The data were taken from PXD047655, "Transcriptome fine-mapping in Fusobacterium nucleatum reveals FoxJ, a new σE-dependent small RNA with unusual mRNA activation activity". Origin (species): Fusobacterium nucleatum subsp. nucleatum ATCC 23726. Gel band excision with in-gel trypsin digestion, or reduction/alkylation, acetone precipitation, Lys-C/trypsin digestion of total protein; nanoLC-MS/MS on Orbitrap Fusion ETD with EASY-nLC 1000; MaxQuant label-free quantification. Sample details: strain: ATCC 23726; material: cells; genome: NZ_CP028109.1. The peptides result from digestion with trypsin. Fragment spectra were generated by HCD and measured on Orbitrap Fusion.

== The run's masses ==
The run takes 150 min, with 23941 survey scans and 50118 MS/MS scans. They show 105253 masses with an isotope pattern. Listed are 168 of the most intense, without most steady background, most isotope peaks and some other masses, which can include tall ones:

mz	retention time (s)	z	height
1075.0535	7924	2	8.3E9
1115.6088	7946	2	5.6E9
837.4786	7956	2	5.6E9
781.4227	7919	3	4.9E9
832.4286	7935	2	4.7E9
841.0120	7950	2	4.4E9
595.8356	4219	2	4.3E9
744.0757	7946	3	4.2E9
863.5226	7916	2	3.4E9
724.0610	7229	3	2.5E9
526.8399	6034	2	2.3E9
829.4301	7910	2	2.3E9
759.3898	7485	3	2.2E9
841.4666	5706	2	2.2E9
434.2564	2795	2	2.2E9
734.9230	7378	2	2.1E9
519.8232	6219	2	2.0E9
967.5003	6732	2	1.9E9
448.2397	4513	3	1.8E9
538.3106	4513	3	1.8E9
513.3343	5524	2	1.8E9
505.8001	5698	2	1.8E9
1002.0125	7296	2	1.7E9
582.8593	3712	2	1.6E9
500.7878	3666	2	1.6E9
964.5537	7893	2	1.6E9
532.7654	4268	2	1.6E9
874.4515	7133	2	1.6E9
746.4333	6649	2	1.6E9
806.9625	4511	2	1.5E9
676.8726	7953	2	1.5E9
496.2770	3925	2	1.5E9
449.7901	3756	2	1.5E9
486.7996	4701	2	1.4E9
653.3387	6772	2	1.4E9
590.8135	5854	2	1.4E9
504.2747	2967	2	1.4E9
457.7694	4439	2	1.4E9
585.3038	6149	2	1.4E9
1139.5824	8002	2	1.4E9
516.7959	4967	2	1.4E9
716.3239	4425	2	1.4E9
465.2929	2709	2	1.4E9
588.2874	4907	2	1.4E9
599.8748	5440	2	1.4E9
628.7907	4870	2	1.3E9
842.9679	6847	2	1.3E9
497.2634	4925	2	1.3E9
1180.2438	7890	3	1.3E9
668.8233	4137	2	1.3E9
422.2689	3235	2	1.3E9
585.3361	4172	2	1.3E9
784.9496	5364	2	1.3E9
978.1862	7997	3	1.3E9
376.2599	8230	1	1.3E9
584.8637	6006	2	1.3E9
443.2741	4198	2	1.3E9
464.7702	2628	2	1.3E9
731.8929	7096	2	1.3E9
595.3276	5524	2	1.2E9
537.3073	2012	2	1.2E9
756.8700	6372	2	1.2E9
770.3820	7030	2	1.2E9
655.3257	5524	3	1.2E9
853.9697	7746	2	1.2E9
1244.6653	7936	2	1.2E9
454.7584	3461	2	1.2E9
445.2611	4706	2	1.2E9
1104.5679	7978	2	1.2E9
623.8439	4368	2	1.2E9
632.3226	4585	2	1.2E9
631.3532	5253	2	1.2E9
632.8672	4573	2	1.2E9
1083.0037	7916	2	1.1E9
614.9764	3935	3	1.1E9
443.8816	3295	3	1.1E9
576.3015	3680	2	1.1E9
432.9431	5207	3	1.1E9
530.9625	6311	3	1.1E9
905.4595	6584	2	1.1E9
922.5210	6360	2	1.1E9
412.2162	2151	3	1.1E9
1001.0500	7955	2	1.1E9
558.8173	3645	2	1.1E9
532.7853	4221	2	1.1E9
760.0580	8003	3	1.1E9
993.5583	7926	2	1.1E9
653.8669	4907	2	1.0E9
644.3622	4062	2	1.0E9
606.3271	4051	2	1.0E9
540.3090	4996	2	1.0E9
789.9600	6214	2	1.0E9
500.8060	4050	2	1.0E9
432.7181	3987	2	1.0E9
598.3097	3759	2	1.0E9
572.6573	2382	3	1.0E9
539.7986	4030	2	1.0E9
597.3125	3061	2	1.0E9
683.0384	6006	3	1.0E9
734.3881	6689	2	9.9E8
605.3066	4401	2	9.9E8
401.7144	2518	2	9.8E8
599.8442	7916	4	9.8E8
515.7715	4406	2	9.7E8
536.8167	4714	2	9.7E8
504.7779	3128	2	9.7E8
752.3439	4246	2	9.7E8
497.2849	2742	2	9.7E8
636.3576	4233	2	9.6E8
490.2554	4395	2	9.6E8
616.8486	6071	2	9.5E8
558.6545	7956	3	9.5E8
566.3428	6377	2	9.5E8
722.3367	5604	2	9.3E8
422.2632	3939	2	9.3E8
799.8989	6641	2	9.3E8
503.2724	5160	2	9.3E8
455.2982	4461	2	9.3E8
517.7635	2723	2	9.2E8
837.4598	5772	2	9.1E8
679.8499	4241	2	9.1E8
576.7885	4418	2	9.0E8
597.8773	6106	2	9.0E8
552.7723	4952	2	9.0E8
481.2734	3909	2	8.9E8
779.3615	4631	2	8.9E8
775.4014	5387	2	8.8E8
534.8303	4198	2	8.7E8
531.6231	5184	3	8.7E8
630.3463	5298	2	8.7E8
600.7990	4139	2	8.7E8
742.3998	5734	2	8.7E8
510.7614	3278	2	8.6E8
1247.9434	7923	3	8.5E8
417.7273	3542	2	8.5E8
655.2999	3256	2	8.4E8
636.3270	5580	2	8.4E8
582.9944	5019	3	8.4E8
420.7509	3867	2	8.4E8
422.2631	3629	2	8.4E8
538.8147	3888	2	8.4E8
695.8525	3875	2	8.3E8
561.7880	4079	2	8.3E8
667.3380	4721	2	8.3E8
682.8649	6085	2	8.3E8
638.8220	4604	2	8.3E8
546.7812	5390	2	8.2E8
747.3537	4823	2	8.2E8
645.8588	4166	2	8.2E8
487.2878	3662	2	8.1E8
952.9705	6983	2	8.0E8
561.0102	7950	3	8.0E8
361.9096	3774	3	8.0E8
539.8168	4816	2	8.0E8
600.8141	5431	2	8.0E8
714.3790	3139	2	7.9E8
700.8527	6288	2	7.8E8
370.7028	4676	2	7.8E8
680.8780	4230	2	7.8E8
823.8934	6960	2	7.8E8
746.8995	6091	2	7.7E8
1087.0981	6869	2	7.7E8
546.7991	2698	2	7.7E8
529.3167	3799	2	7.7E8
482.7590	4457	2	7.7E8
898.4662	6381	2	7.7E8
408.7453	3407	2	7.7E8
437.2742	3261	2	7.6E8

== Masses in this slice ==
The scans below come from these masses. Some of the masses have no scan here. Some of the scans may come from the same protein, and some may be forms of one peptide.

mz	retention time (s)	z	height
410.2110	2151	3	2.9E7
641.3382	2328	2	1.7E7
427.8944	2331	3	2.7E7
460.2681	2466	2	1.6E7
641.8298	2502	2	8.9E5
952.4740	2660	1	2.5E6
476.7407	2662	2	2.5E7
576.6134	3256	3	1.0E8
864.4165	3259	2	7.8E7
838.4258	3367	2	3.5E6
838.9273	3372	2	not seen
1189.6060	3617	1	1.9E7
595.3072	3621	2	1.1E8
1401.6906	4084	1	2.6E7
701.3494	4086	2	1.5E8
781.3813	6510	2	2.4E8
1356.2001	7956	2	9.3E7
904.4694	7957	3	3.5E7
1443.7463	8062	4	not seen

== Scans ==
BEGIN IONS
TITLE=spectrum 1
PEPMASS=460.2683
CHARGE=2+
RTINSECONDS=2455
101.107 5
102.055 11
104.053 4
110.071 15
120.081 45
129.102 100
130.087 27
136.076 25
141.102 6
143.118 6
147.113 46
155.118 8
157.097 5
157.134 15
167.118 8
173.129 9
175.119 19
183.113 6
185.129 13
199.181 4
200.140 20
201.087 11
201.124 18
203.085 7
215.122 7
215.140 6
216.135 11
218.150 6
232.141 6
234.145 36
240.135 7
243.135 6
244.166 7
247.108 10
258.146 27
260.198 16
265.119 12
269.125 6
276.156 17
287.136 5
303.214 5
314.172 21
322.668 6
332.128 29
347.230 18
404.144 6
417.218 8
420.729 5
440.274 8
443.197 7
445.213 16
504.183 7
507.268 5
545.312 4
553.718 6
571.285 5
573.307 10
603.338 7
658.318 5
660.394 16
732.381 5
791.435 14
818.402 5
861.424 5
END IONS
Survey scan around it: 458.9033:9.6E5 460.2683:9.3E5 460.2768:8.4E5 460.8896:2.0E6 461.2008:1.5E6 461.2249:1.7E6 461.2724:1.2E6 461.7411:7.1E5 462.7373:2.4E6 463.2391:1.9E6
Assigned peaks: 147.11 = y1, 234.15 = y2, 347.23 = y3, 660.39 = y6, 791.44 = y7, 573.31 = b5, 129.10 = y1-18, 130.09 = y1-17, 216.14 = y2-18, 443.20 = b4-17, 101.11 = a1, 545.31 = a5, 314.17 = int. AEI, 332.13 = int. MAE, 445.21 = int. MAEI, 102.06 = imm E, 104.05 = imm M
Leading candidate: KMAEIISK [secure]
From: DUF5105 domain-containing protein (HMPREF0397_0338, D5RAV3)
Probable co-eluting peptide: NIEYEEYHRK, 3+, precursor 460.89. Ions: 303.21 = y2, 440.27 = y3, 603.34 = y4, 732.38 = y5, 861.42 = y6

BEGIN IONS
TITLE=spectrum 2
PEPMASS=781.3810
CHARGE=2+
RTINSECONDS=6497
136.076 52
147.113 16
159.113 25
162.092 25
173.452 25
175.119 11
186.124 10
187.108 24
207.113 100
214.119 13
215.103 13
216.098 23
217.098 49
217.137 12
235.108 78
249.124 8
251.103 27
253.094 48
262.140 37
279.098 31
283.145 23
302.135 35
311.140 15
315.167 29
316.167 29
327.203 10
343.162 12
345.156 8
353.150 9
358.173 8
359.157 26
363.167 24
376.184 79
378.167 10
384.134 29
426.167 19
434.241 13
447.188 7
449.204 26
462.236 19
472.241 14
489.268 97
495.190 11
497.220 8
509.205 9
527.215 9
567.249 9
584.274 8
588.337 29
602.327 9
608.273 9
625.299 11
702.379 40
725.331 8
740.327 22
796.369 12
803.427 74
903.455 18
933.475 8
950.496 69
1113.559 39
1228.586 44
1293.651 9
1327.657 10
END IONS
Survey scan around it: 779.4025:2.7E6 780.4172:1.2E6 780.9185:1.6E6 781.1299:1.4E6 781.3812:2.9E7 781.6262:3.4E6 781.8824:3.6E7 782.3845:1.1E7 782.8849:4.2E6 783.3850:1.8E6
Assigned peaks: 147.11 = y1, 262.14 = y2, 376.18 = y3, 489.27 = y4, 588.34 = y5, 702.38 = y6, 803.43 = y7, 950.50 = y8, 1113.56 = y9, 1228.59 = y10, 1327.66 = y11, 235.11 = b2, 449.20 = b4, 358.17 = y3-18, 359.16 = y3-17, 472.24 = y4-17, 933.48 = y8-17, 217.10 = b2-18, 316.17 = b3-18, 207.11 = a2, 159.11 = int. SV-28, 186.12 = int. NV-28, 187.11 = int. SV, 214.12 = int. NV, 215.10 = int. VD, 216.10 = int. TN, 249.12 = int. FT, 251.10 = int. DY-28, 279.10 = int. DY, 283.15 = int. YF-28, 302.14 = int. SVD, 311.14 = int. YF, 315.17 = int. TNV, 327.20 = int. NVL, 343.16 = int. LND, 345.16 = int. FTN-18, 363.17 = int. FTN, 378.17 = int. VDY, 426.17 = int. DYF, 462.24 = int. FTNV, 527.22 = int. DYFT, 136.08 = imm Y
Leading candidate: FSVDYFTNVLNDK [secure]
From: DUF5105 domain-containing protein (HMPREF0397_0338, D5RAV3)

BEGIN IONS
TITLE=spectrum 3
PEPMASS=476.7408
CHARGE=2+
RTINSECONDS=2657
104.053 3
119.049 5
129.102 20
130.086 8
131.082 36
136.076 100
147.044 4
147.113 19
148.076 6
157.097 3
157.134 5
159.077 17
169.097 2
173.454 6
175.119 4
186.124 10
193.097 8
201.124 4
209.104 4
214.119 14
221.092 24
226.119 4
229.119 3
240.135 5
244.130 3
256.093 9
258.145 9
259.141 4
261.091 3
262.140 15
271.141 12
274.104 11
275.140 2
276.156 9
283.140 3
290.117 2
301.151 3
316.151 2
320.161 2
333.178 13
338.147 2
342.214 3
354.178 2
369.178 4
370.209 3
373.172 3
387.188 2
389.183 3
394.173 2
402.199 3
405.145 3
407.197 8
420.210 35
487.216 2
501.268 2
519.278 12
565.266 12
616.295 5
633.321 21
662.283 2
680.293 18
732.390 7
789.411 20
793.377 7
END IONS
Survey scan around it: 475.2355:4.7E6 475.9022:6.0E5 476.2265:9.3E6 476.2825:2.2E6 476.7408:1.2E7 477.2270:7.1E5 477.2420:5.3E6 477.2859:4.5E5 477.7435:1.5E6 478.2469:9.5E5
Assigned peaks: 147.11 = y1, 262.14 = y2, 333.18 = y3, 420.21 = y4, 519.28 = y5, 633.32 = y6, 732.39 = y7, 789.41 = y8, 221.09 = b2, 320.16 = b3, 129.10 = y1-18, 130.09 = y1-17, 244.13 = y2-18, 316.15 = y3-17, 402.20 = y4-18, 501.27 = y5-18, 616.30 = y6-17, 193.10 = a2, 157.10 = int. GV, 186.12 = int. VN-28, 214.12 = int. VN, 240.14 = int. VSA-18, 256.09 = int. SAD-18, 258.15 = int. VSA, 271.14 = int. GVN, 274.10 = int. SAD, 283.14 = int. NVS-18, 301.15 = int. NVS, 370.21 = int. GVNV, 373.17 = int. VSAD, 136.08 = imm Y
Leading candidate: YGVNVSADK [secure]
From: DUF5105 domain-containing protein (HMPREF0397_0338, D5RAV3)
Probable co-eluting peptide: SAIDSAMEK, 2+, precursor 476.23. Ions: 159.08 = b2, 276.16 = y2, 387.19 = b4, 407.20 = y3, 565.27 = y5, 680.29 = y6, 793.38 = y7

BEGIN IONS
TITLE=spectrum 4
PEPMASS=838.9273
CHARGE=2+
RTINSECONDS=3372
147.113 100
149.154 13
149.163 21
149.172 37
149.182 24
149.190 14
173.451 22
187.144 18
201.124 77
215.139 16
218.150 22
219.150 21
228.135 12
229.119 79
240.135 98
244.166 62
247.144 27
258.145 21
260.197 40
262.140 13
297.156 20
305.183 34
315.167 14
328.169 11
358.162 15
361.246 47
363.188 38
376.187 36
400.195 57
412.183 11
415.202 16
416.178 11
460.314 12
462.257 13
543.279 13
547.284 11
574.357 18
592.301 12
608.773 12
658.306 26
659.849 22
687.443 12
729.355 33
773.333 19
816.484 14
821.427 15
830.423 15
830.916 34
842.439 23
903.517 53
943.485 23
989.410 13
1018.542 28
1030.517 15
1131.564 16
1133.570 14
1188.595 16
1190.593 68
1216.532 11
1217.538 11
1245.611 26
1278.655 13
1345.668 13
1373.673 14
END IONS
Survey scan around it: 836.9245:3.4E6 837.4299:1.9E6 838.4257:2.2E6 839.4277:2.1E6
Assigned peaks: 147.11 = y1, 260.20 = y2, 361.25 = y3, 460.31 = y4, 574.36 = y5, 687.44 = y6, 816.48 = y7, 903.52 = y8, 1018.54 = y9, 1133.57 = y10, 1190.59 = y11, 659.85 = y12^2, 229.12 = b2, 358.16 = b3, 543.28 = b5, 658.31 = b6, 773.33 = b7, 989.41 = b9, 1216.53 = b11, 608.77 = b11^2, 201.12 = a2, 187.14 = int. TI-28, 215.14 = int. TI, 228.14 = int. LN, 240.14 = int. EK-18, 258.15 = int. EK, 297.16 = int. EKG-18, 315.17 = int. EKG, 416.18 = int. KGDN[+0.9840], 1217.54 = b11 iso1
Leading candidate: VEEKGDN[+0.9840]SELNVTIK as its M+1 isotope [probable]
From: DUF5105 domain-containing protein (HMPREF0397_0338, D5RAV3)

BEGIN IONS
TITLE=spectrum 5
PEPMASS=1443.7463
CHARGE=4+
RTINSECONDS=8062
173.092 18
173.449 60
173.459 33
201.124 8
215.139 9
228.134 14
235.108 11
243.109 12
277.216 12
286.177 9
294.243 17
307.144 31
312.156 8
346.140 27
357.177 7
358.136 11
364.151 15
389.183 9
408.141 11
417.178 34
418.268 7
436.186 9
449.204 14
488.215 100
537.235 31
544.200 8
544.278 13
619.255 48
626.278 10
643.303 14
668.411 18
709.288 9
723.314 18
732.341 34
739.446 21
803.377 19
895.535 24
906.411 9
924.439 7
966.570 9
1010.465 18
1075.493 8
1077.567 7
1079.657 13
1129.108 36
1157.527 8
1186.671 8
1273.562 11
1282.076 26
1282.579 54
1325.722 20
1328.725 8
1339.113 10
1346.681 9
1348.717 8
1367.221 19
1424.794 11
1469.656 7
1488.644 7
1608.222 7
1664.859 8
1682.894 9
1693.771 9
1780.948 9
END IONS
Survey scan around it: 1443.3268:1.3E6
Assigned peaks: no assignments
Leading candidate: unknown

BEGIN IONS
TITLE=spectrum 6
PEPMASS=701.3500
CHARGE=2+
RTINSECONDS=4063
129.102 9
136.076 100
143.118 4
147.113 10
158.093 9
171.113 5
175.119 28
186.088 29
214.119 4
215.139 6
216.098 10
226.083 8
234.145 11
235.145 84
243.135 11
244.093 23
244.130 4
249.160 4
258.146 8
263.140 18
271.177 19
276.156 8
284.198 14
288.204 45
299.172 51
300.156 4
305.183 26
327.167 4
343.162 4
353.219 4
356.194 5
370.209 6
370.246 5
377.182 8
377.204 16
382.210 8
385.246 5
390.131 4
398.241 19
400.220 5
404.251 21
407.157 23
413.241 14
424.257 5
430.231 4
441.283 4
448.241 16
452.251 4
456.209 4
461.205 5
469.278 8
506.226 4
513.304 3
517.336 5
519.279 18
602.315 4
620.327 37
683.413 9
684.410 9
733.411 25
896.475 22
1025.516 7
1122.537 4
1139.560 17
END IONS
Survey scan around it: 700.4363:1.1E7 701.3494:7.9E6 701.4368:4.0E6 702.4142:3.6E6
Assigned peaks: 147.11 = y1, 276.16 = y2, 377.20 = y3, 448.24 = y4, 519.28 = y5, 620.33 = y6, 733.41 = y7, 896.48 = y8, 1025.52 = y9, 1139.56 = y10, 263.14 = b2, 377.18 = b3, 506.23 = b4, 129.10 = y1-18, 258.15 = y2-18, 430.23 = y4-18, 602.32 = y6-18, 1122.54 = y10-17, 235.15 = a2, 214.12 = int. VN, 215.14 = int. IT, 216.10 = int. NE-28, 226.08 = int. NE-18, 244.09 = int. NE, 244.13 = int. TAA, 343.16 = int. VNE, 407.16 = int. NEY, 136.08 = imm Y
Leading candidate: YVNEYITAATEK [secure]
From: DUF5105 domain-containing protein (HMPREF0397_0338, D5RAV3)

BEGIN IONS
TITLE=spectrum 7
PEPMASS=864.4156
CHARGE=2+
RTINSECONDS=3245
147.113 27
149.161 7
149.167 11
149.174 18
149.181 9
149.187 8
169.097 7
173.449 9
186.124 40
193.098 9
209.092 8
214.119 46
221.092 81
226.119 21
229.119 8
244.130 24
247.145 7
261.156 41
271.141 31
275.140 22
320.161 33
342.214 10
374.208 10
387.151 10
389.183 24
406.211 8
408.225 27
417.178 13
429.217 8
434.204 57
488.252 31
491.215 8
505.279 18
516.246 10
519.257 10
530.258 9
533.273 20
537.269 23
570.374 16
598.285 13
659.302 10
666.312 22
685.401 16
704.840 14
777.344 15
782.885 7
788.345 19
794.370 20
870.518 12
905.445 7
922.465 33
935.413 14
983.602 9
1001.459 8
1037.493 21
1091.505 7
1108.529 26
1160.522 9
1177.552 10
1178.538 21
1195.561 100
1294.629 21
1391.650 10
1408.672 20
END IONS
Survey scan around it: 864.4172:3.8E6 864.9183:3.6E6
Against scan 3, the neutral mass is about 775.35 Da heavier. Shared peaks include that scan's b2, b3 and y1. Moved by the same mass: scan 3's y2 to 1037.49 (y8 here), y3 to 1108.53 (y9 here), y4 to 1195.56 (y10 here), y5 to 1294.63 (y11 here), y6 to 1408.67 (y12 here).
Assigned peaks: 147.11 = y1, 261.16 = y2, 408.23 = y3, 537.27 = y4, 666.31 = y5, 794.37 = y6, 922.47 = y7, 1037.49 = y8, 1108.53 = y9, 1195.56 = y10, 598.29 = y10^2, 1294.63 = y11, 1408.67 = y12, 704.84 = y12^2, 782.89 = y14^2, 221.09 = b2, 320.16 = b3, 434.20 = b4, 533.27 = b5, 244.13 = y2-17, 519.26 = y4-18, 777.34 = y6-17, 905.45 = y7-17, 1091.51 = y9-17, 1177.55 = y10-18, 1178.54 = y10-17, 1391.65 = y12-17, 417.18 = b4-17, 516.25 = b5-17, 193.10 = a2, 406.21 = a4, 505.28 = a5, 186.12 = int. VN-28, 214.12 = int. VN, 271.14 = int. GVN, 387.15 = int. QEE
Leading candidate: YGVNVSADKQEEFNK [secure]
From: DUF5105 domain-containing protein (HMPREF0397_0338, D5RAV3)

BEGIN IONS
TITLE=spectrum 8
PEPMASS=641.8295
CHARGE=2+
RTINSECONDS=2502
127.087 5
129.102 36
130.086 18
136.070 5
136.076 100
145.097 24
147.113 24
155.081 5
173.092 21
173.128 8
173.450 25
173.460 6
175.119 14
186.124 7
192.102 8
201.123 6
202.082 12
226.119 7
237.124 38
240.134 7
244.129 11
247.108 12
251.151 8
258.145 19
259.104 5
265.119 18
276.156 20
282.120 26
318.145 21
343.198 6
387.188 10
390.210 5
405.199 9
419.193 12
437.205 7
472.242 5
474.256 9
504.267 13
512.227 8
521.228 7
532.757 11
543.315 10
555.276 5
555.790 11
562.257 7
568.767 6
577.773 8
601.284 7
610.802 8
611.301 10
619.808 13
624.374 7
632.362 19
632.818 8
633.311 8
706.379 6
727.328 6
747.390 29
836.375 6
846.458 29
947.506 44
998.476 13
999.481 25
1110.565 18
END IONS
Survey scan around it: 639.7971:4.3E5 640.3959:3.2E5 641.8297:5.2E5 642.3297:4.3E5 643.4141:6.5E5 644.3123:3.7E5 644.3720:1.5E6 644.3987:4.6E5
Assigned peaks: 147.11 = y1, 276.16 = y2, 405.20 = y3, 504.27 = y4, 632.36 = y5, 747.39 = y6, 846.46 = y7, 947.51 = y8, 474.26 = y8^2, 1110.57 = y9, 555.79 = y9^2, 173.09 = b2, 437.21 = b4, 129.10 = y1-18, 130.09 = y1-17, 258.15 = y2-18, 387.19 = y3-18, 155.08 = b2-18, 318.15 = b3-18, 419.19 = b4-18, 145.10 = a2, 633.31 = p-17^2, 173.13 = int. TV-28, 201.12 = int. TV, 237.12 = int. TY-28, 244.13 = int. N[+0.9840]K, 247.11 = int. TY-18, 265.12 = int. TY, 343.20 = int. VN[+0.9840]K, 472.24 = int. N[+0.9840]KVE, 136.08 = imm Y
Leading candidate: ATYTVN[+0.9840]KVEEK [secure]
From: DUF5105 domain-containing protein (HMPREF0397_0338, D5RAV3)

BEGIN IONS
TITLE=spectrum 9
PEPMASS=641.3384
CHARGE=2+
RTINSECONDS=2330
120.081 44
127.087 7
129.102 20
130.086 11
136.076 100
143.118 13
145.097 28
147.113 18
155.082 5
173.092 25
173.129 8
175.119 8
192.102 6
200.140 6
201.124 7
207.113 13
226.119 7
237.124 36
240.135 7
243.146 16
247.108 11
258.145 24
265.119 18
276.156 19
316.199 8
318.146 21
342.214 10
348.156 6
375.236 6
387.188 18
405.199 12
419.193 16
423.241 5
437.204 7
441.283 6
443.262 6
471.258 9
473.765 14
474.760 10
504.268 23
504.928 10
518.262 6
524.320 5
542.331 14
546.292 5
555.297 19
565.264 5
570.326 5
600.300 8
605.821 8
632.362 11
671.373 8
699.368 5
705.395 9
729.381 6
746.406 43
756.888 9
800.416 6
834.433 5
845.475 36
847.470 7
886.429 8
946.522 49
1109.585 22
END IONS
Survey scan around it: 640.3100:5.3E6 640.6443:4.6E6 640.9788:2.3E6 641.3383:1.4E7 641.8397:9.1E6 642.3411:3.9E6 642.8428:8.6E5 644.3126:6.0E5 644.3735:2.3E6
Relative to scan 8, this peptide measures about 0.98 Da lighter. Recurring here: scan 8's b2, b4, y1, y2, y3, y4 and y5. Moved by the same mass, divided by the ion's charge: scan 8's y6 to 746.41, y7 to 845.48, y8 to 946.52, y8^2 to 473.77, y9 to 1109.59.
Assigned peaks: 147.11 = y1, 276.16 = y2, 405.20 = y3, 504.27 = y4, 632.36 = y5, 746.41 = y6, 845.48 = y7, 423.24 = y7^2, 946.52 = y8, 473.77 = y8^2, 1109.59 = y9, 555.30 = y9^2, 605.82 = y10^2, 173.09 = b2, 437.20 = b4, 129.10 = y1-18, 130.09 = y1-17, 258.15 = y2-18, 387.19 = y3-18, 729.38 = y6-17, 546.29 = y9-18^2, 155.08 = b2-18, 318.15 = b3-18, 419.19 = b4-18, 518.26 = b5-18, 145.10 = a2, 173.13 = int. TV-28, 201.12 = int. TV, 237.12 = int. TY-28, 243.15 = int. NK, 247.11 = int. TY-18, 265.12 = int. TY, 342.21 = int. VNK, 441.28 = int. VNKV, 443.26 = int. TVNK, 471.26 = int. NKVE, 136.08 = imm Y
Leading candidate: ATYTVNKVEEK [secure]
From: DUF5105 domain-containing protein (HMPREF0397_0338, D5RAV3)

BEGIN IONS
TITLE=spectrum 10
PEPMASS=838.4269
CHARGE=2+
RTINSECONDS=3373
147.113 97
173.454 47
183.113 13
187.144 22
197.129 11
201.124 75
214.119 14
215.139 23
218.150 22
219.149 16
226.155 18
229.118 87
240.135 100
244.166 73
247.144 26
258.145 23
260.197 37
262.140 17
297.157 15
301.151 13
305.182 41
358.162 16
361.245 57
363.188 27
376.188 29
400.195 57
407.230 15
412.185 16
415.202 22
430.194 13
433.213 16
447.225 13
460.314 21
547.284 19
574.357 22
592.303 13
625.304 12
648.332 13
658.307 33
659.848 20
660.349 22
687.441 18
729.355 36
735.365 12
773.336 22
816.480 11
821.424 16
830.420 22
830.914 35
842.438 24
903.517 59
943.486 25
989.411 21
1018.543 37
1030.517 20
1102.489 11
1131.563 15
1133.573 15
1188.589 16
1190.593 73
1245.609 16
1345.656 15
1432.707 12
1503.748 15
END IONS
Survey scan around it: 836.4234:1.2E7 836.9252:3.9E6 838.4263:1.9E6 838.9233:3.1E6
Assigned peaks: 147.11 = y1, 260.20 = y2, 361.25 = y3, 460.31 = y4, 574.36 = y5, 687.44 = y6, 816.48 = y7, 903.52 = y8, 1018.54 = y9, 1133.57 = y10, 1190.59 = y11, 659.85 = y12^2, 229.12 = b2, 358.16 = b3, 658.31 = b6, 773.34 = b7, 989.41 = b9, 1102.49 = b10, 201.12 = a2, 187.14 = int. TI-28, 197.13 = int. TI-18, 214.12 = int. NV, 215.14 = int. TI, 240.14 = int. EK-18, 258.15 = int. EK, 301.15 = int. KGD, 430.19 = int. EKGD, 660.35 = y12^2 iso1
Leading candidate: VEEKGDN[+0.9840]SELNVTIK [secure]
From: DUF5105 domain-containing protein (HMPREF0397_0338, D5RAV3)

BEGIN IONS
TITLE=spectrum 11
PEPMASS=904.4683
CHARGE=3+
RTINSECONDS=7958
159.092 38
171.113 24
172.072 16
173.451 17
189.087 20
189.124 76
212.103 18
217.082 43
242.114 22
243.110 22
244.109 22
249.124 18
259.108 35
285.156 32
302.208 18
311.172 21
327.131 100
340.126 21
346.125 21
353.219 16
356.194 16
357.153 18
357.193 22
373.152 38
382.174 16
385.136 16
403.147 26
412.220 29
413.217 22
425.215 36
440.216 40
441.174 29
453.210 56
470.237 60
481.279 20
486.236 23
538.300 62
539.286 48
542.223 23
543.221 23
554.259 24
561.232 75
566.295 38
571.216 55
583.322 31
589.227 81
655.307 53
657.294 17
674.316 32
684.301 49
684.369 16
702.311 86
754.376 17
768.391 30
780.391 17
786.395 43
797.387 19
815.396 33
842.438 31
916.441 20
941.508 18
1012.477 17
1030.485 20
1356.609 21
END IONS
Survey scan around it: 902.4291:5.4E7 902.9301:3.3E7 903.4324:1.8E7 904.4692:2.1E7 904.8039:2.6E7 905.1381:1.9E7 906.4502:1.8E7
Assigned peaks: 189.12 = y2, 302.21 = y3, 217.08 = b2, 346.13 = b3, 403.15 = b4, 589.23 = b5, 702.31 = b6, 815.40 = b7, 916.44 = b8, 1030.49 = b9, 1356.61 = b12, 171.11 = y2-18, 385.14 = b4-18, 571.22 = b5-18, 684.30 = b6-18, 797.39 = b7-18, 1012.48 = b9-18, 189.09 = a2, 561.23 = a5, 674.32 = a6, 243.11 = int. AGN, 285.16 = int. GNL, 327.13 = int. PND, 356.19 = int. AGNL, 357.19 = int. GWI, 373.15 = int. EGW, 440.22 = int. PNDI, 441.17 = int. NPND, 486.24 = int. EGWI, 539.29 = int. PNDIV, 159.09 = imm W
Leading candidate: SEEGWIITNPNDIVSATLGGAGNLIGL [probable]
From: DUF5105 domain-containing protein (HMPREF0397_0338, D5RAV3)

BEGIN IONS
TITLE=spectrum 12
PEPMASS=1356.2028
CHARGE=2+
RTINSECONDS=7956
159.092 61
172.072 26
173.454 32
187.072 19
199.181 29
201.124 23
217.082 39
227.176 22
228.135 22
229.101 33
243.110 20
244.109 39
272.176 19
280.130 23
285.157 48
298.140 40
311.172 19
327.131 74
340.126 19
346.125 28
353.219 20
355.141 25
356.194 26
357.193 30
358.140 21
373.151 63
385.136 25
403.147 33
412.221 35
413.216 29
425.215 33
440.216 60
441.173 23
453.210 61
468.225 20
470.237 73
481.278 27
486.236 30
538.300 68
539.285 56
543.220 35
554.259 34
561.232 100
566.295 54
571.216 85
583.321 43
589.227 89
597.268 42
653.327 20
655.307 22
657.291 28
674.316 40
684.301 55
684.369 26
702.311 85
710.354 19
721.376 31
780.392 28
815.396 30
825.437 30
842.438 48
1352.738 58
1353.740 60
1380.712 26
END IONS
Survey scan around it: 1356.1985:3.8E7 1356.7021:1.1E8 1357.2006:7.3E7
The same neutral mass as scan 11, in a different charge state and at about the same time. The peaks in common include that scan's b2, b3, b4, b5, b6 and b7.
Assigned peaks: 217.08 = b2, 346.13 = b3, 403.15 = b4, 589.23 = b5, 702.31 = b6, 815.40 = b7, 385.14 = b4-18, 571.22 = b5-18, 684.30 = b6-18, 561.23 = a5, 674.32 = a6, 228.14 = int. LGG, 243.11 = int. AGN, 285.16 = int. GNL, 327.13 = int. PND, 355.14 = int. EGW-18, 356.19 = int. AGNL, 357.19 = int. GWI, 373.15 = int. EGW, 440.22 = int. PNDI, 441.17 = int. NPND, 486.24 = int. EGWI, 539.29 = int. PNDIV, 159.09 = imm W
Leading candidate: SEEGWIITNPNDIVSATLGGAGNLIGL [uncertain]
From: DUF5105 domain-containing protein (HMPREF0397_0338, D5RAV3), if the peptide is right

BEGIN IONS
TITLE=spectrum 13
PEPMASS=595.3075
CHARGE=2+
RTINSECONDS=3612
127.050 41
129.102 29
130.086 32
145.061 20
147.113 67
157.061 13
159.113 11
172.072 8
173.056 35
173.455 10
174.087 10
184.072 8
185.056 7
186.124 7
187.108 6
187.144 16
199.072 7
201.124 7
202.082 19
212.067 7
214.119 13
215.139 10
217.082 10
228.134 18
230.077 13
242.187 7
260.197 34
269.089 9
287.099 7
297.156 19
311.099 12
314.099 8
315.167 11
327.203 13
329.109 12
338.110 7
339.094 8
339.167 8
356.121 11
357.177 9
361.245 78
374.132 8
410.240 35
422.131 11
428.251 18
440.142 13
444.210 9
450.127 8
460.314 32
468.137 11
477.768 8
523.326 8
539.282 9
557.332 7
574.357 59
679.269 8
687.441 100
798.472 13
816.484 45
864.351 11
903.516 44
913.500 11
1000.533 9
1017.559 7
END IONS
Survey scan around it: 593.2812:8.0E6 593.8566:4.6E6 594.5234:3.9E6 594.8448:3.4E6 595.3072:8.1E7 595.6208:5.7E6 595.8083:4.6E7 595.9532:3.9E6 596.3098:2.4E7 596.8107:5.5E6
Compared with scan 10, the neutral mass is about 486.24 Da lighter. Shared peaks include that scan's y1, y2, y3, y4, y5, y6, y7 and y8. Moved by the same mass: that scan's b7 to 287.10 (b3 here).
Assigned peaks: 147.11 = y1, 260.20 = y2, 361.25 = y3, 460.31 = y4, 574.36 = y5, 687.44 = y6, 816.48 = y7, 903.52 = y8, 1017.56 = y9, 173.06 = b2, 287.10 = b3, 374.13 = b4, 129.10 = y1-18, 130.09 = y1-17, 242.19 = y2-18, 557.33 = y5-17, 798.47 = y7-18, 1000.53 = y9-17, 269.09 = b3-18, 356.12 = b4-18, 145.06 = a2, 174.09 = int. NS-28, 184.07 = int. NS-18, 186.12 = int. NV-28, 187.14 = int. TI-28, 199.07 = int. SE-18, 201.12 = int. VT, 202.08 = int. NS, 214.12 = int. NV, 215.14 = int. TI, 217.08 = int. SE, 228.13 = int. LN, 230.08 = int. DN, 297.16 = int. NVT-18, 315.17 = int. NVT, 327.20 = int. LNV, 339.17 = int. ELN-18, 357.18 = int. ELN, 428.25 = int. LNVT, 444.21 = int. NSEL
Leading candidate: GDNSELNVTIK [secure]
From: DUF5105 domain-containing protein (HMPREF0397_0338, D5RAV3)

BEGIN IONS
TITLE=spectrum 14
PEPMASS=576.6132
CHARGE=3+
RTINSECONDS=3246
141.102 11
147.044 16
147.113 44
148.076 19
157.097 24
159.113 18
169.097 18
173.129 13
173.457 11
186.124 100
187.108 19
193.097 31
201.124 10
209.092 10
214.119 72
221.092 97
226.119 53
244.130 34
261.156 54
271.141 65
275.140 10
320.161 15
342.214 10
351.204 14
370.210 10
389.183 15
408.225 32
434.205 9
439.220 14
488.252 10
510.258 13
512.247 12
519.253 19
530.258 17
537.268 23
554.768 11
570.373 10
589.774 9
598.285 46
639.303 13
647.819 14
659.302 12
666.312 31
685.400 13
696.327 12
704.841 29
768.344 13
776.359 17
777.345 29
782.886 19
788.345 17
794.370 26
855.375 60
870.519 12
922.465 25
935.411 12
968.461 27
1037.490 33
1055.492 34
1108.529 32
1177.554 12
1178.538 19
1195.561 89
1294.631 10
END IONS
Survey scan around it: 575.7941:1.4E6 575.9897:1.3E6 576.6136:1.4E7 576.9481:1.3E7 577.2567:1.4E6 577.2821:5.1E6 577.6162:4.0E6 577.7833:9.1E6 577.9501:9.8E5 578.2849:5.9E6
Same neutral mass as scan 7, in a different charge state and at about the same time. Recurring here: scan 7's y7, y8, y9, y10, y10^2, y11, y12^2 and y14^2.
Assigned peaks: 147.11 = y1, 261.16 = y2, 408.23 = y3, 537.27 = y4, 666.31 = y5, 794.37 = y6, 922.47 = y7, 1037.49 = y8, 519.25 = y8^2, 1108.53 = y9, 554.77 = y9^2, 1195.56 = y10, 598.29 = y10^2, 1294.63 = y11, 647.82 = y11^2, 704.84 = y12^2, 782.89 = y14^2, 221.09 = b2, 320.16 = b3, 434.21 = b4, 244.13 = y2-17, 776.36 = y6-18, 777.35 = y6-17, 1177.55 = y10-18, 1178.54 = y10-17, 589.77 = y10-17^2, 639.30 = y11-17^2, 696.33 = y12-17^2, 193.10 = a2, 157.10 = int. GV, 159.11 = int. VS-28, 169.10 = int. VS-18, 186.12 = int. VN-28, 187.11 = int. VS, 214.12 = int. VN, 271.14 = int. GVN, 370.21 = int. GVNV
Leading candidate: YGVNVSADKQEEFNK [secure]
From: DUF5105 domain-containing protein (HMPREF0397_0338, D5RAV3)

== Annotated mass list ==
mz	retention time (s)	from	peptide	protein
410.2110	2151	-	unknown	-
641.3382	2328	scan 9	ATYTVNKVEEK	DUF5105 domain-containing protein (D5RAV3)
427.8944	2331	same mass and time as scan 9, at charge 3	ATYTVNKVEEK	DUF5105 domain-containing protein (D5RAV3)
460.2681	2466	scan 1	KMAEIISK	DUF5105 domain-containing protein (D5RAV3)
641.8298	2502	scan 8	ATYTVN[+0.9840]KVEEK	DUF5105 domain-containing protein (D5RAV3)
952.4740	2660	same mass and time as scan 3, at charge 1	YGVNVSADK	DUF5105 domain-containing protein (D5RAV3)
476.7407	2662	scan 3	YGVNVSADK	DUF5105 domain-containing protein (D5RAV3)
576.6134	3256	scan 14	YGVNVSADKQEEFNK	DUF5105 domain-containing protein (D5RAV3)
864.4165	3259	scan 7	YGVNVSADKQEEFNK	DUF5105 domain-containing protein (D5RAV3)
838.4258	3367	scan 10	VEEKGDN[+0.9840]SELNVTIK	DUF5105 domain-containing protein (D5RAV3)
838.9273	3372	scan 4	VEEKGDN[+0.9840]SELNVTIK as its M+1 isotope	DUF5105 domain-containing protein (D5RAV3)
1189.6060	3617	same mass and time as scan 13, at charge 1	GDNSELNVTIK	DUF5105 domain-containing protein (D5RAV3)
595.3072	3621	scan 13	GDNSELNVTIK	DUF5105 domain-containing protein (D5RAV3)
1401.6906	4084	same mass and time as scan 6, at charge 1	YVNEYITAATEK	DUF5105 domain-containing protein (D5RAV3)
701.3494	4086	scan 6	YVNEYITAATEK	DUF5105 domain-containing protein (D5RAV3)
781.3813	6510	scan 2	FSVDYFTNVLNDK	DUF5105 domain-containing protein (D5RAV3)
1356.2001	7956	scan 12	SEEGWIITNPNDIVSATLGGAGNLIGL (uncertain)	DUF5105 domain-containing protein (D5RAV3), if the peptide is right
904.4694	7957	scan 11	SEEGWIITNPNDIVSATLGGAGNLIGL	DUF5105 domain-containing protein (D5RAV3)
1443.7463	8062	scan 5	unknown	-

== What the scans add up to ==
- Scans 1, 2, 3, 4, 6, 7, 8, 9, 10, 11, 13 and 14: 9 peptides of DUF5105 domain-containing protein (HMPREF0397_0338, D5RAV3). These scans cover residues 53-82, 89-128 and 144-170 of its 170 residues. Scan 12 may belong here too.